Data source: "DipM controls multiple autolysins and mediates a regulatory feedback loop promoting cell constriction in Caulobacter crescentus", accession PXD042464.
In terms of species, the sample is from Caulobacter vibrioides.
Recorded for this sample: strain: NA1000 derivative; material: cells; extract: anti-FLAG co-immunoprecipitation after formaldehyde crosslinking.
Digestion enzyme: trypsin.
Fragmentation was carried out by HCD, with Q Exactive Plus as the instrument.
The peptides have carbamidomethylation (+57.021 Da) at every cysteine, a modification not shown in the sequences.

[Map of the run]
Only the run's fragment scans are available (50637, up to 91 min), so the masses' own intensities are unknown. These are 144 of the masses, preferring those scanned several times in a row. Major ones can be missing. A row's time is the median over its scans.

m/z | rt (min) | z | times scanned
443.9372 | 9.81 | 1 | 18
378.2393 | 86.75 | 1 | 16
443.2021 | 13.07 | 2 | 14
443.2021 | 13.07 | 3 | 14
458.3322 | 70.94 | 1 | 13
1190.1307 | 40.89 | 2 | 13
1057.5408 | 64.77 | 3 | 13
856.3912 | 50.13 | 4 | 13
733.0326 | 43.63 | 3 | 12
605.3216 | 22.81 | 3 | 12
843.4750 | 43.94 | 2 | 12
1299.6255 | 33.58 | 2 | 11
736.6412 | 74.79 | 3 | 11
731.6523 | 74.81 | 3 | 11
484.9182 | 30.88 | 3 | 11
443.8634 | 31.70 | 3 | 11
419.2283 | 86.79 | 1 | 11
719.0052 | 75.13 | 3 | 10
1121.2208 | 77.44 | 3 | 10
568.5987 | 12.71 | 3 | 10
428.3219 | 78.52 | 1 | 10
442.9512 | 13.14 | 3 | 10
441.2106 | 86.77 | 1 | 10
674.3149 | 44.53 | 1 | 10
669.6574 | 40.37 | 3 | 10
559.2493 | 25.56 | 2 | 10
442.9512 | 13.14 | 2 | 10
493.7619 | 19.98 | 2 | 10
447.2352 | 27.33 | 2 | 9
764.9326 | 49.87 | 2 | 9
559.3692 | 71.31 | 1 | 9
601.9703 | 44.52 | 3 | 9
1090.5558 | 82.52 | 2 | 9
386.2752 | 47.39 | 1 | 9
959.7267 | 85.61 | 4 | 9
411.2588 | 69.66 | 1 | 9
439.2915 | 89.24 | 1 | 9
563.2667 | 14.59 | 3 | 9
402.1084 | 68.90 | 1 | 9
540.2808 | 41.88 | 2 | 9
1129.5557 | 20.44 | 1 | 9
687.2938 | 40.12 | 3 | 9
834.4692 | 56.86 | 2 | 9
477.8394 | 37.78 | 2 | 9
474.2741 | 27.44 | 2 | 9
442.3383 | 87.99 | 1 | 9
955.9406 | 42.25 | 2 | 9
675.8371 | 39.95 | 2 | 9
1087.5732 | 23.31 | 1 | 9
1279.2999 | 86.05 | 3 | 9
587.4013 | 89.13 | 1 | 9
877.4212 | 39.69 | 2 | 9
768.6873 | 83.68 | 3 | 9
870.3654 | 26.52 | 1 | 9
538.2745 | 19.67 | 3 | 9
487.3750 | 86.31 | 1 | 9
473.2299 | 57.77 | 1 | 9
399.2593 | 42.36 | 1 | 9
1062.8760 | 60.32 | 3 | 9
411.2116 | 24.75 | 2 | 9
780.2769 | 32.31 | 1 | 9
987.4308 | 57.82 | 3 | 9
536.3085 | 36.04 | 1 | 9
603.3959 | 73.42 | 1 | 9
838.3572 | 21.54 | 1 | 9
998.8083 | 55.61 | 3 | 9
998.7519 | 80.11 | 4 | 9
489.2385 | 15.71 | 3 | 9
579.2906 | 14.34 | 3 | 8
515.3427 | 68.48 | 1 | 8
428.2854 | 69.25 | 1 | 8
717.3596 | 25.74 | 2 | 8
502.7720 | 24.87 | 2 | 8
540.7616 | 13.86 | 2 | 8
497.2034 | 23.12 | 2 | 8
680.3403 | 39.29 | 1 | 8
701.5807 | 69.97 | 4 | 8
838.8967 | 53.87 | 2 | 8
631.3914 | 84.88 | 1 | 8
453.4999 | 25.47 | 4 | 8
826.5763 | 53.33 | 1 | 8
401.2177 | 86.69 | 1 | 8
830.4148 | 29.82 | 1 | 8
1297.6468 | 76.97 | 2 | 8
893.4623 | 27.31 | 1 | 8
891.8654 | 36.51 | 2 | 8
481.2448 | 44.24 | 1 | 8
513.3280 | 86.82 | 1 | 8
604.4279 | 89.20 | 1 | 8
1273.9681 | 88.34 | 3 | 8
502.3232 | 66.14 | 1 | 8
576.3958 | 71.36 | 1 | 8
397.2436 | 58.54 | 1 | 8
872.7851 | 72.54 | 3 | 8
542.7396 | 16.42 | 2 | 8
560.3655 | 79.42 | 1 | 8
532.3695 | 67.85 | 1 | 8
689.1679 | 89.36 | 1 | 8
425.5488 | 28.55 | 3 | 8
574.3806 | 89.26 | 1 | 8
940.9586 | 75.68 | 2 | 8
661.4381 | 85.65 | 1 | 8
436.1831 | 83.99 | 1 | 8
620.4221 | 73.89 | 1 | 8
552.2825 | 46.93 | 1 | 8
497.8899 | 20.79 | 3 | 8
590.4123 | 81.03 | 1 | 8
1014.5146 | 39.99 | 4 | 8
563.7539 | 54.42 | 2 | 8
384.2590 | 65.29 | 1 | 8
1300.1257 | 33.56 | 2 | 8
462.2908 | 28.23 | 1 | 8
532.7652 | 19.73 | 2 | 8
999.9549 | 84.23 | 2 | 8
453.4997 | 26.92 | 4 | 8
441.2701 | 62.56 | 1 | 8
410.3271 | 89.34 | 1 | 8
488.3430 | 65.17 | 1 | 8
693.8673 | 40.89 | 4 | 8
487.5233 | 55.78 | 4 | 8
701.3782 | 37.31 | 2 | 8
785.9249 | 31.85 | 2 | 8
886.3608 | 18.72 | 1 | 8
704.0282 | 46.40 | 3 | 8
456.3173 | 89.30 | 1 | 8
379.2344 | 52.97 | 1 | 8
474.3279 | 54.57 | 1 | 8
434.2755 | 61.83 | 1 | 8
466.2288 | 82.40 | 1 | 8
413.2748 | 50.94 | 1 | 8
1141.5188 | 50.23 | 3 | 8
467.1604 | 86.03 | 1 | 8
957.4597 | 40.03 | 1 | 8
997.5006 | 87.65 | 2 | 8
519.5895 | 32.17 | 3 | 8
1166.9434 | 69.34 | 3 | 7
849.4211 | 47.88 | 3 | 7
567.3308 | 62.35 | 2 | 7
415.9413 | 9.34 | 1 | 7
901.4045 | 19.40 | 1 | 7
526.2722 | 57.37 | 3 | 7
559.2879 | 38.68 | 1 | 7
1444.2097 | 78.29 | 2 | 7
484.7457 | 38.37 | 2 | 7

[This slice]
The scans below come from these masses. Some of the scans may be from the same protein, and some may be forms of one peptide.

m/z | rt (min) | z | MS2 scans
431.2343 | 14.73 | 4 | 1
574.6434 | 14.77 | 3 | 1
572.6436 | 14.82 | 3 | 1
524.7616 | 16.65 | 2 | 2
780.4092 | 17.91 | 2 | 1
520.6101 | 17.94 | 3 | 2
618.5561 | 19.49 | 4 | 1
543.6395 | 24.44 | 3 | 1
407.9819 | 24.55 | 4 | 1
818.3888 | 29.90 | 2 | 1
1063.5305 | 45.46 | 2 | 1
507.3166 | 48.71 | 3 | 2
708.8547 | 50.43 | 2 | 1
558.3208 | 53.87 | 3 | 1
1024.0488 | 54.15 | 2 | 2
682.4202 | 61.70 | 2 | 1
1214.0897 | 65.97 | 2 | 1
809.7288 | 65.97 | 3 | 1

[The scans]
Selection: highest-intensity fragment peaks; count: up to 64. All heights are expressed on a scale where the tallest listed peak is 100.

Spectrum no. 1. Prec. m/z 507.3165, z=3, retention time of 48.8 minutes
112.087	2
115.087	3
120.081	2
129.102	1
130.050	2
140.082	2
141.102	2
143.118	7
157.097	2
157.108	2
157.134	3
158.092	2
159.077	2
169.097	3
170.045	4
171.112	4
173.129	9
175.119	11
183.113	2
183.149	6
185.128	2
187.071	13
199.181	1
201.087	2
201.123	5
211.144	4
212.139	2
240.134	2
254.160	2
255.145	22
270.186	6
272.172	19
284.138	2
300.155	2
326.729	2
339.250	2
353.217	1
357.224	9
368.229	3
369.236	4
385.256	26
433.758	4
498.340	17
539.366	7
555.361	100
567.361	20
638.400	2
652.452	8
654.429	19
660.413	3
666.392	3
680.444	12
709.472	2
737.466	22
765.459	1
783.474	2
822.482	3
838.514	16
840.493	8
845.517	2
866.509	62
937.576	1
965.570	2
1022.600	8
Peaks accounted for: 112.087 imm(R-NH3), 129.102 int(VG-CO), 143.118 int(LG-CO), 157.097 int(VG), 157.108 y1-H2O, 158.092 y1-NH3, 159.077 int(GE-CO), 171.112 int(LG), 173.129 a2, 175.119 y1, 183.113 b2-H2O, 183.149 int(PI-CO), 187.071 int(GE), 201.123 b2, 211.144 int(PI), 254.160 y2-H2O, 255.145 y2-NH3, 272.172 y2, 300.155 int(LGE), 357.224 b3, 368.229 y3-NH3, 369.236 b7++, 385.256 y3, 433.758 b8++, 498.340 y4, 539.366 a5, 555.361 y5, 567.361 b5, 652.452 a6, 654.429 y6, 660.413 y12++, 680.444 b6, 709.472 a7, 737.466 b7, 765.459 y7-H2O, 783.474 y7, 822.482 y8-H2O, 838.514 a8, 840.493 y8, 866.509 b8, 937.576 a9, 965.570 b9, 1022.600 b10
Best match: TVRPILGEVGILPR (prob. 99%)
Source protein: Polyribonucleotide nucleotidyltransferase (pnp, B8GWZ0)

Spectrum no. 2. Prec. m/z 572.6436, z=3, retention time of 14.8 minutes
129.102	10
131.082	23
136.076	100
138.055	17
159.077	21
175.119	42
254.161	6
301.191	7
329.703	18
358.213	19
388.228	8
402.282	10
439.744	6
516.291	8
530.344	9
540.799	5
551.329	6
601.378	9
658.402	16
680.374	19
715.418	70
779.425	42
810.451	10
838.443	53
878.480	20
Peaks accounted for: 131.082 a2, 136.076 imm(Y), 159.077 b2, 175.119 y1, 254.161 int(PR), 301.191 y5++, 329.703 y6++, 358.213 y7++, 402.282 y3, 439.744 y8++, 530.344 y4, 551.329 int(PRPIS), 601.378 y5, 658.402 y6, 680.374 int(PRPISE), 715.418 y7, 779.425 y14++, 810.451 a8, 838.443 b8, 878.480 y8
Best match: ASPRPISEYGGAQVKR (prob. 99%)
Source protein: Uncharacterized protein (CCNA_02219, A0A0H3C9A3)

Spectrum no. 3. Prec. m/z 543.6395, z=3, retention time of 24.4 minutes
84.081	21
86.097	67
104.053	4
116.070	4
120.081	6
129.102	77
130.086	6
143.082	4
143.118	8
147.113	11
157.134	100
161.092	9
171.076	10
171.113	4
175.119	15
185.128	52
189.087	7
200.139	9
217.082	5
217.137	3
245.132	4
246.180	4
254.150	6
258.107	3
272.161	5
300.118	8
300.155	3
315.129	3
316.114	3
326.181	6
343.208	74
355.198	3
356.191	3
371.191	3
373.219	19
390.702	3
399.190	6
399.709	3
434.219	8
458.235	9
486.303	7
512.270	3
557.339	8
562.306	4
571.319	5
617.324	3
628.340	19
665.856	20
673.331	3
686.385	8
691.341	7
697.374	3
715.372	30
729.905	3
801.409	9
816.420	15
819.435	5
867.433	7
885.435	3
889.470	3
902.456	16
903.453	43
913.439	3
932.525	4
Peaks accounted for: 84.081 imm(K-NH3), 86.097 imm(L/I), 104.053 imm(M), 129.102 y1-H2O, 130.086 y1-NH3, 143.118 a2, 147.113 y1, 171.113 b2, 246.180 y2, 562.306 y5, 617.324 y11++, 665.856 y12++, 673.331 y6-H2O, 691.341 y6, 697.374 b7, 729.905 y13++, 819.435 y7, 932.525 y8
Best match: VAKPSDVLKEGQMVK (prob. 99%)
Source protein: Polyribonucleotide nucleotidyltransferase (pnp, B8GWZ0)
Probably mixed in: ALSTSGLDPAR, charge 2, m/z 544.29; its peaks: 175.119 y1, 185.128 b2, 272.161 b3, 343.208 y3, 458.235 y4, 571.319 y5, 628.340 y6, 715.372 y7, 816.420 y8, 903.453 y9

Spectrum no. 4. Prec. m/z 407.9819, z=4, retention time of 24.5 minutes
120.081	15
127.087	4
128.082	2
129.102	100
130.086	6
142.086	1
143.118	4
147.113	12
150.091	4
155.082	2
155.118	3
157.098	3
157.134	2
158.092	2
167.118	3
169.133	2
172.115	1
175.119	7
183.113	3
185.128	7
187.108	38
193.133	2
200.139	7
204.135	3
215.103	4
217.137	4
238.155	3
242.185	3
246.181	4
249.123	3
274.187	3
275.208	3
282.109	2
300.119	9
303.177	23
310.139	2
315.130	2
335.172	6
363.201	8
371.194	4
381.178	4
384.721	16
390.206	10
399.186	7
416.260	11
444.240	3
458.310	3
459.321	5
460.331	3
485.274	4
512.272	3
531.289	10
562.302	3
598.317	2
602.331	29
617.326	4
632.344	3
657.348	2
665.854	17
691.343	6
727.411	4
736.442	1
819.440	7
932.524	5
Same neutral mass as scan 3, in a different charge state and at about the same time. Recurring here: that scan's y1, y2, y5, y6, y7, y8, y11++ and y12++.
Peaks accounted for: 129.102 y1-H2O, 130.086 y1-NH3, 143.118 a2, 147.113 y1, 246.181 y2, 444.240 y12+++, 562.302 y5, 598.317 b6, 617.326 y11++, 657.348 y12-NH3++, 665.854 y12++, 691.343 y6, 819.440 y7, 932.524 y8
Best match: VAKPSDVLKEGQMVK (prob. 99%)
Source protein: Polyribonucleotide nucleotidyltransferase (pnp, B8GWZ0)

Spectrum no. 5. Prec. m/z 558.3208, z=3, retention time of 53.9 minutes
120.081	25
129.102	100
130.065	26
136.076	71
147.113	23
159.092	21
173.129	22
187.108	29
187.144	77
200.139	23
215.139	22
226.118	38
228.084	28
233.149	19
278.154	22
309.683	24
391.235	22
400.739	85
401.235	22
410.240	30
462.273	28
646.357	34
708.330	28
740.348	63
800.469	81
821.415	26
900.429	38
Peaks accounted for: 120.081 imm(F), 129.102 y1-H2O, 147.113 y1, 200.139 b2, 278.154 y2, 391.235 y3, 400.739 y7++, 410.240 int(PQIA), 462.273 y4, 646.357 b6, 800.469 y7
Best match: AKLEGFLNPQIALMK (prob. 99%)
Source protein: Zinc metalloprotease (CCNA_01955, A0A0H3C7U4)

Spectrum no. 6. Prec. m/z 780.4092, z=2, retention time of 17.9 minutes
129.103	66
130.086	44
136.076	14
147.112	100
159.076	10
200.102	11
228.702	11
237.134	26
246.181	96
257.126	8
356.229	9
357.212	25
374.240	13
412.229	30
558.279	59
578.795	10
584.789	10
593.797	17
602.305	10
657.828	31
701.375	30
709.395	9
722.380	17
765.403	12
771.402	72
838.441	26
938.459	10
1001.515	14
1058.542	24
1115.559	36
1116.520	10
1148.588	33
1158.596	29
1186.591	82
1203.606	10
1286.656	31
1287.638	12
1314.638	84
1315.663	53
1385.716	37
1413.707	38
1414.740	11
Against scan 2, this peptide measures about 156.11 Da lighter. The peaks in common include scan 2's b2 and b8. Moved by the same mass, divided by the ion's charge: that scan's y3 to 246.181 (y2 here), y4 to 374.240 (y3 here), y8 to 722.380 (y7 here), y14++ to 701.375 (y13++ here).
Peaks accounted for: 129.103 y1-H2O, 130.086 y1-NH3, 136.076 imm(Y), 147.112 y1, 159.076 b2, 200.102 int(AQ), 246.181 y2, 257.126 int(GAQ), 356.229 y3-H2O, 357.212 y3-NH3, 374.240 y3, 412.229 b4, 558.279 b11++, 584.789 b12-H2O++, 593.797 b12++, 657.828 b13++, 701.375 y13++, 709.395 b7, 722.380 y7, 771.402 precursor-H2O++, 838.441 b8, 938.459 y9, 1001.515 b9, 1058.542 b10, 1115.559 b11, 1148.588 y11, 1158.596 a12, 1186.591 b12, 1286.656 a13, 1314.638 b13, 1385.716 a14, 1413.707 b14
Best match: ASPRPISEYGGAQVK (prob. 99%)
Source protein: Uncharacterized protein (CCNA_02219, A0A0H3C9A3)

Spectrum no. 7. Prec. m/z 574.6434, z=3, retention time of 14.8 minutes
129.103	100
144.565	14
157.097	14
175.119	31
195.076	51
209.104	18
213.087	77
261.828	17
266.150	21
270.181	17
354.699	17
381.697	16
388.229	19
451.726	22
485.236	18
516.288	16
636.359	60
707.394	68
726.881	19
Peaks accounted for: 129.103 a2, 157.097 b2, 175.119 y1, 209.104 int(AH), 270.181 b3, 451.726 b9++, 636.359 y6, 707.394 y7, 726.881 y14++
Best match: GVIAHETGHLAGGHPIR (prob. 90%)
Source protein: Zinc metalloprotease (CCNA_01955, A0A0H3C7U4)

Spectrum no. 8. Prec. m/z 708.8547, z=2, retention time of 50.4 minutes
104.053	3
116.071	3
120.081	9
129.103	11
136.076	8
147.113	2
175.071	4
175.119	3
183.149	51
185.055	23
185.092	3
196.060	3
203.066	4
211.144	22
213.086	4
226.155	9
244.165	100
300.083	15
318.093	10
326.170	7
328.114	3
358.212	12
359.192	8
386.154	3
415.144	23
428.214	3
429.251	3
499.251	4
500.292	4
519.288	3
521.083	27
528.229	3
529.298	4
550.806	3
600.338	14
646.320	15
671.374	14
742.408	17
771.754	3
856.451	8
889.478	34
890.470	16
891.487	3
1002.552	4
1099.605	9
Peaks accounted for: 120.081 imm(F), 129.103 y1-H2O, 147.113 y1, 175.071 a2, 183.149 int(PI-CO), 185.055 b2-H2O, 185.092 int(DP-CO), 203.066 b2, 211.144 int(PI), 213.086 int(DP), 226.155 y2-H2O, 244.165 y2, 300.083 b3-H2O, 318.093 b3, 326.170 int(DPI), 358.212 int(PIF), 359.192 y3, 415.144 b4, 429.251 int(PIFA), 528.229 b5, 529.298 y5, 600.338 y6, 671.374 y7, 742.408 y8, 889.478 y9, 1002.552 y10, 1099.605 y11
Best match: DSDPIFAAAGLDPK (prob. 99%)
Source protein: Zinc metalloprotease (CCNA_01955, A0A0H3C7U4)

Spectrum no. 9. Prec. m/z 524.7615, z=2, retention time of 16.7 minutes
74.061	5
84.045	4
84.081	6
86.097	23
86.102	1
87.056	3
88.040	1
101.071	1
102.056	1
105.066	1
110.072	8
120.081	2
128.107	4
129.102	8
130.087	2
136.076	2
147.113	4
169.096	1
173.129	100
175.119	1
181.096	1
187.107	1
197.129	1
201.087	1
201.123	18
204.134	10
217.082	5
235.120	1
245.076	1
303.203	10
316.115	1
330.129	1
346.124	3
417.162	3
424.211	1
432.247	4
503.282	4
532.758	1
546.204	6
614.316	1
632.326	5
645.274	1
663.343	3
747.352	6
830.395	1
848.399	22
Peaks accounted for: 74.061 imm(T), 84.045 imm(E-H2O), 84.081 imm(K-NH3), 86.097 imm(L/I), 88.040 imm(D), 102.056 imm(E), 129.102 y1-H2O, 130.087 y1-NH3, 147.113 y1, 173.129 a2, 187.107 y2-NH3, 201.087 int(EA), 201.123 b2, 204.134 y2, 217.082 int(TD), 245.076 int(DE), 303.203 y3, 316.115 int(DEA), 330.129 int(EAE), 346.124 int(TDE), 417.162 int(TDEA), 432.247 y4, 503.282 y5, 614.316 y6-H2O, 632.326 y6, 747.352 y7, 830.395 y8-H2O, 848.399 y8
Best match: SITDEAEVGK (prob. 99%)
Source protein: Polyribonucleotide nucleotidyltransferase (pnp, B8GWZ0)

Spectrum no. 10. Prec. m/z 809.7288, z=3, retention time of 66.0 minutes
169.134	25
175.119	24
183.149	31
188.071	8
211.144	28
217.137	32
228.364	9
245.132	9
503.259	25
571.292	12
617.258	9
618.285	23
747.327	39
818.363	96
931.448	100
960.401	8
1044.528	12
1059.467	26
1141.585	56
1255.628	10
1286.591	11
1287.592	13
Peaks accounted for: 175.119 y1, 183.149 int(PL-CO), 211.144 int(PL), 217.137 a2, 245.132 b2, 503.259 y4, 571.292 y10++, 617.258 b6, 618.285 y5, 747.327 y6, 818.363 y7, 931.448 y8, 960.401 b9, 1044.528 y9, 1059.467 b10, 1141.585 y10, 1255.628 y11, 1286.591 b12, 1287.592 b12 13C
Best match: IMEGDALDDVINPLIAEDQAER (prob. 99%)
Source protein: Peptide chain release factor 1 (prfA, Q9A9V5)

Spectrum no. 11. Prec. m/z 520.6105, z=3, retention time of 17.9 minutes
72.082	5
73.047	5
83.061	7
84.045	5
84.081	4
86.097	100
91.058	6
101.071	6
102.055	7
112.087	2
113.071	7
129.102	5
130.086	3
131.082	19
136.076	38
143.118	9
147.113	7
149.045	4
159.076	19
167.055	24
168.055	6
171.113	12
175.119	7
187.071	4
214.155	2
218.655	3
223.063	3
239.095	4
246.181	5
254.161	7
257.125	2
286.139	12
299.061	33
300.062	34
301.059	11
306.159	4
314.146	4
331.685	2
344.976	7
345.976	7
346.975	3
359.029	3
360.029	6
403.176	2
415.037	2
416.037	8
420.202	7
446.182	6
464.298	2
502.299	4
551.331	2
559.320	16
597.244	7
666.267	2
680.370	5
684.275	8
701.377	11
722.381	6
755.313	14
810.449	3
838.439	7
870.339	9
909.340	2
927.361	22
The same neutral mass as scan 6, in a different charge state and at about the same time. Shared peaks include scan 6's b2, b8, y1, y2, y7 and y13++.
Peaks accounted for: 72.082 imm(V), 84.045 imm(E-H2O), 84.081 imm(K-NH3), 86.097 imm(L/I), 101.071 imm(Q), 102.055 imm(E), 112.087 imm(R-NH3), 129.102 y1-H2O, 130.086 y1-NH3, 131.082 a2, 136.076 imm(Y), 147.113 y1, 159.076 b2, 246.181 y2, 257.125 int(GAQ), 314.146 int(GGAQ), 464.298 int(PRPI), 502.299 y5, 551.331 int(PRPIS), 559.320 y6, 680.370 int(PRPISE), 701.377 y13++, 722.381 y7, 810.449 a8, 838.439 b8
Best match: ASPRPISEYGGAQVK (prob. 90%)
Source protein: Uncharacterized protein (CCNA_02219, A0A0H3C9A3)

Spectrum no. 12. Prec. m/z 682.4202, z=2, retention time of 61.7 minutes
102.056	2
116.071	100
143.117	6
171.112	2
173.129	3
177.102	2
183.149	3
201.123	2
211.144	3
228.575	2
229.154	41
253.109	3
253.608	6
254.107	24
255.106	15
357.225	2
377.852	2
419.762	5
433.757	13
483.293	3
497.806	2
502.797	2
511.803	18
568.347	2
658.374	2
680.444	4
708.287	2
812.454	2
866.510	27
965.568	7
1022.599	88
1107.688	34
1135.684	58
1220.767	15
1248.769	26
Against scan 1, this peptide measures about 156.10 Da lighter. Recurring here: that scan's b2, b3, b6, b8, b8++ and b10. Moved by the same mass: that scan's y2 to 116.071 (y1 here), y3 to 229.154 (y2 here).
Peaks accounted for: 102.056 imm(E), 116.071 y1, 143.117 int(LG-CO), 171.112 int(LG), 173.129 a2, 201.123 b2, 211.144 y2-H2O, 229.154 y2, 357.225 b3, 433.757 b8++, 483.293 b9++, 502.797 b10-H2O++, 511.803 b10++, 568.347 b11++, 680.444 b6, 866.510 b8, 1022.599 b10, 1107.688 a11, 1135.684 b11, 1220.767 a12, 1248.769 b12
Best match: TVRPILGEVGILP (prob. 99%)
Source protein: Polyribonucleotide nucleotidyltransferase (pnp, B8GWZ0)

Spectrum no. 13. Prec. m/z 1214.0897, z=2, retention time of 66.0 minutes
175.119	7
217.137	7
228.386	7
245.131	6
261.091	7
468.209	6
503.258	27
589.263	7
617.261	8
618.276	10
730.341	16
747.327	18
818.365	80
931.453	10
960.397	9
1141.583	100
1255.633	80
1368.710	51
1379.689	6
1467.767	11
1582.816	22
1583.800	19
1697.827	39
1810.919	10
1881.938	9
The same neutral mass as scan 10, in a different charge state and at about the same time. Recurring here: scan 10's y1, y4, y5, y6, y7, y8, y10 and y11.
Peaks accounted for: 175.119 y1, 217.137 a2, 245.131 b2, 261.091 int(ME), 503.258 y4, 589.263 a6, 617.261 b6, 618.276 y5, 730.341 b7, 747.327 y6, 818.365 y7, 931.453 y8, 960.397 b9, 1141.583 y10, 1255.633 y11, 1368.710 y12, 1467.767 y13, 1582.816 y14, 1697.827 y15, 1810.919 y16, 1881.938 y17
Best match: IMEGDALDDVINPLIAEDQAER (prob. 99%)
Source protein: Peptide chain release factor 1 (prfA, Q9A9V5)

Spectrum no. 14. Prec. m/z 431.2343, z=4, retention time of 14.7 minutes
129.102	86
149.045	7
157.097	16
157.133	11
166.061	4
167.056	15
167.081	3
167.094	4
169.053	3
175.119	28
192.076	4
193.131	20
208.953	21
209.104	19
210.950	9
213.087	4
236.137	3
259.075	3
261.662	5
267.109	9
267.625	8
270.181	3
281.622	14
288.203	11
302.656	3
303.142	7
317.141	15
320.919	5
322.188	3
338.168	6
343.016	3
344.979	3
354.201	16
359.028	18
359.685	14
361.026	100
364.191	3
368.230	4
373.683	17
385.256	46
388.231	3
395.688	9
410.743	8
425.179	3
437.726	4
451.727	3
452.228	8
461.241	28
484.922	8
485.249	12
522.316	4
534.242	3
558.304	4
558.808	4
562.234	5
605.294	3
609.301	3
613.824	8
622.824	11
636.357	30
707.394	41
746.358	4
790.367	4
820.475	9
The same neutral mass as scan 7, in a different charge state and at about the same time. The peaks in common include scan 7's b2, b3, b9++, y1, y6 and y7.
Peaks accounted for: 129.102 a2, 157.097 b2, 175.119 y1, 193.131 y3++, 209.104 int(AH), 261.662 y4++, 267.109 int(HE), 270.181 b3, 288.203 y2, 322.188 int(IAH), 354.201 y7++, 368.230 y3-NH3, 385.256 y3, 410.743 y8++, 425.179 int(HETG), 451.727 b9++, 461.241 y13+++, 484.922 y14+++, 522.316 y4, 558.304 y11++, 558.808 y11++ 13C, 613.824 y12-H2O++, 622.824 y12++, 636.357 y6, 707.394 y7, 820.475 y8
Best match: GVIAHETGHLAGGHPIR (prob. 99%)
Source protein: Zinc metalloprotease (CCNA_01955, A0A0H3C7U4)

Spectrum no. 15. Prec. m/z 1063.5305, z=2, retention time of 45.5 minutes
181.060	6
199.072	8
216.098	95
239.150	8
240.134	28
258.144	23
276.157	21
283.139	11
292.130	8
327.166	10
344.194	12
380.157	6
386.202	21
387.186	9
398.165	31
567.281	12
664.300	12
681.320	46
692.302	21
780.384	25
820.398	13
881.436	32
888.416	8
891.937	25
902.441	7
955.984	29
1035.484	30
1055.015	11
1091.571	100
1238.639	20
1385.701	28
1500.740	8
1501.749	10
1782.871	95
Peaks accounted for: 199.072 b2-NH3, 216.098 b2, 258.144 y2-H2O, 276.157 y2, 283.139 int(PGQ), 292.130 int(YQ), 327.166 b3-NH3, 344.194 b3, 386.202 y3-H2O, 387.186 y3-NH3, 398.165 int(PGQD), 567.281 y4, 664.300 y5-NH3, 681.320 y5, 692.302 int(PGQDFF), 780.384 y6, 881.436 y7, 888.416 b8, 891.937 y15++, 955.984 y16++, 1035.484 b9, 1055.015 precursor-NH3++, 1091.571 y9, 1238.639 y10, 1385.701 y11, 1500.740 y12, 1501.749 y12 13C, 1782.871 y15
Best match: SQKPGQDFFPLTVNYQEK (prob. 99%)
Source protein: Polyribonucleotide nucleotidyltransferase (pnp, B8GWZ0)

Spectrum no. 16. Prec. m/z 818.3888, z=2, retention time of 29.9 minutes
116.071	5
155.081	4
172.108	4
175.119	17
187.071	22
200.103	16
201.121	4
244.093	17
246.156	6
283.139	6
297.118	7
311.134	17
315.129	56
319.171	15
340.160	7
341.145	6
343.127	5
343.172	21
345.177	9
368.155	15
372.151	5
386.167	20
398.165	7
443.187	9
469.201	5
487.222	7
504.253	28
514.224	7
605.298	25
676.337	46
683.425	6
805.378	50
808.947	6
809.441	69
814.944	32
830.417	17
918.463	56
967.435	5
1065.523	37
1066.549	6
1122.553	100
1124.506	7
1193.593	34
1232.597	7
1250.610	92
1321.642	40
Peaks accounted for: 172.108 int(QA-CO), 175.119 y1, 187.071 b2, 200.103 int(QA), 244.093 int(DQ), 297.118 b3-H2O, 315.129 b3, 319.171 y3, 368.155 b4-H2O, 372.151 int(DQAG), 386.167 b4, 443.187 b5, 487.222 y5-NH3, 504.253 y5, 514.224 b6, 605.298 y6, 676.337 y7, 805.378 y8, 918.463 y9, 1065.523 y10, 1122.553 y11, 1193.593 y12, 1232.597 y13-H2O, 1250.610 y13, 1321.642 y14
Best match: ADQAGAGFLEATGQSGR (prob. 99%)
Source protein: Zinc metalloprotease (CCNA_01955, A0A0H3C7U4)

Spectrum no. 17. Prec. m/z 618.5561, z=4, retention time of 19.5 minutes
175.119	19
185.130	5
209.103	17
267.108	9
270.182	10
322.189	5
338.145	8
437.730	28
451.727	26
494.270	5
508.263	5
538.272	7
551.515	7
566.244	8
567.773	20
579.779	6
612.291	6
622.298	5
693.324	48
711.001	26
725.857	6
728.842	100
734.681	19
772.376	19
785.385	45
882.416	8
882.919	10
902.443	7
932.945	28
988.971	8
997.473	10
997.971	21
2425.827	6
Compared with scan 7, this peptide measures about 749.29 Da heavier. Recurring here: scan 7's b3, b9++ and y1.
Peaks accounted for: 175.119 y1, 185.130 int(IA), 209.103 int(AH), 267.108 int(HE), 270.182 b3, 322.189 int(IAH), 338.145 int(AHE), 451.727 b9++, 508.263 b10++, 566.244 y4, 567.773 y9++, 622.298 y17+++, 693.324 y12++, 711.001 y19+++, 728.842 y13++, 734.681 y20+++, 772.376 y21+++, 785.385 y14++, 882.416 y16++, 882.919 y16++ 13C, 902.443 b9, 932.945 y17++, 997.473 y18++, 997.971 y18++ 13C
Best match: GVIAHETGHLAGGHPIRSDEMMR (prob. 99%)
Source protein: Zinc metalloprotease (CCNA_01955, A0A0H3C7U4)

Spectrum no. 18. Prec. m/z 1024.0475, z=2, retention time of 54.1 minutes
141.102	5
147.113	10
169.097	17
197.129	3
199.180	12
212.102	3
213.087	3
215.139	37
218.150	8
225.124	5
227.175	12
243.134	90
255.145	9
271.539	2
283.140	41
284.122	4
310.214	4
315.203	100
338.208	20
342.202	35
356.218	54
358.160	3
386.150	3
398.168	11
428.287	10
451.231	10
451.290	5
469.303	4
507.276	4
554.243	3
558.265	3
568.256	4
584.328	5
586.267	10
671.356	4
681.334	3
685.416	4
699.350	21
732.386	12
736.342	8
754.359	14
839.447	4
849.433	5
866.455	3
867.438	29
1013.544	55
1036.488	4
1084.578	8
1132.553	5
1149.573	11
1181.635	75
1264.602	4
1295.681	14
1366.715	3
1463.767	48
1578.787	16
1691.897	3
Peaks accounted for: 141.102 int(PA-CO), 147.113 y1, 169.097 int(PA), 199.180 int(II-CO), 212.102 int(NP), 213.087 int(DP), 215.139 a2, 218.150 y2, 225.124 b2-H2O, 227.175 int(II), 243.134 b2, 283.140 int(PAN), 284.122 int(DPA), 315.203 y3, 338.208 b3-H2O, 342.202 int(IID), 356.218 b3, 386.150 int(PCAG), 398.168 int(DPAN), 428.287 y4, 451.231 int(PANPA), 451.290 b4-H2O, 469.303 b4, 507.276 y10++, 554.243 int(PAPCAG), 584.328 b5, 586.267 int(PCAGSL), 732.386 y15++, 849.433 b8-NH3, 866.455 b8, 1013.544 y10, 1084.578 y11, 1181.635 y12, 1295.681 y13, 1366.715 y14, 1463.767 y15, 1578.787 y16
Best match: EIIIDPANPAPCAGSLIPAK (prob. 99%)
Source protein: Uncharacterized protein (CCNA_02219, A0A0H3C9A3)

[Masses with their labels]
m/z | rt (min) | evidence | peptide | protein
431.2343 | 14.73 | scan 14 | GVIAHETGHLAGGHPIR | Zinc metalloprotease (A0A0H3C7U4)
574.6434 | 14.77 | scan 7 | GVIAHETGHLAGGHPIR | Zinc metalloprotease (A0A0H3C7U4)
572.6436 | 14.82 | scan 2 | ASPRPISEYGGAQVKR | Uncharacterized protein (A0A0H3C9A3)
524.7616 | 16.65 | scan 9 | SITDEAEVGK | pnp
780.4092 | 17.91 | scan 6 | ASPRPISEYGGAQVK | Uncharacterized protein (A0A0H3C9A3)
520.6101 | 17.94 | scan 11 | ASPRPISEYGGAQVK | Uncharacterized protein (A0A0H3C9A3)
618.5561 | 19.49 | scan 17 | GVIAHETGHLAGGHPIRSDEMMR | Zinc metalloprotease (A0A0H3C7U4)
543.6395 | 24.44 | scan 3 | VAKPSDVLKEGQMVK | pnp
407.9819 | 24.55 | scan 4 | VAKPSDVLKEGQMVK | pnp
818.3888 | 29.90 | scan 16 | ADQAGAGFLEATGQSGR | Zinc metalloprotease (A0A0H3C7U4)
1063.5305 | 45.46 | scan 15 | SQKPGQDFFPLTVNYQEK | pnp
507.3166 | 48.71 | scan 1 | TVRPILGEVGILPR | pnp
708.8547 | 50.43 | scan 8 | DSDPIFAAAGLDPK | Zinc metalloprotease (A0A0H3C7U4)
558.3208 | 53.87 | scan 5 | AKLEGFLNPQIALMK | Zinc metalloprotease (A0A0H3C7U4)
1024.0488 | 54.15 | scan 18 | EIIIDPANPAPCAGSLIPAK | Uncharacterized protein (A0A0H3C9A3)
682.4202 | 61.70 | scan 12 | TVRPILGEVGILP | pnp
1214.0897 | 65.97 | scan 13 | IMEGDALDDVINPLIAEDQAER | prfA
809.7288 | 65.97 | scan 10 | IMEGDALDDVINPLIAEDQAER | prfA

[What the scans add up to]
- Scans 1, 3, 4, 9, 12 and 15: 5 peptides of Polyribonucleotide nucleotidyltransferase (pnp, B8GWZ0). These scans cover residues 49-66, 325-338, 616-625 and 661-675 of its 712 residues.
- Scans 2, 6, 11 and 18: 3 peptides of Uncharacterized protein (CCNA_02219, A0A0H3C9A3). These scans cover residues 99-114 and 231-250 of its 262 residues.
- Scans 5, 7, 8, 14, 16 and 17: 5 peptides of Zinc metalloprotease (CCNA_01955, A0A0H3C7U4). These scans cover residues 54-67, 107-129, 180-196 and 260-274 of its 473 residues.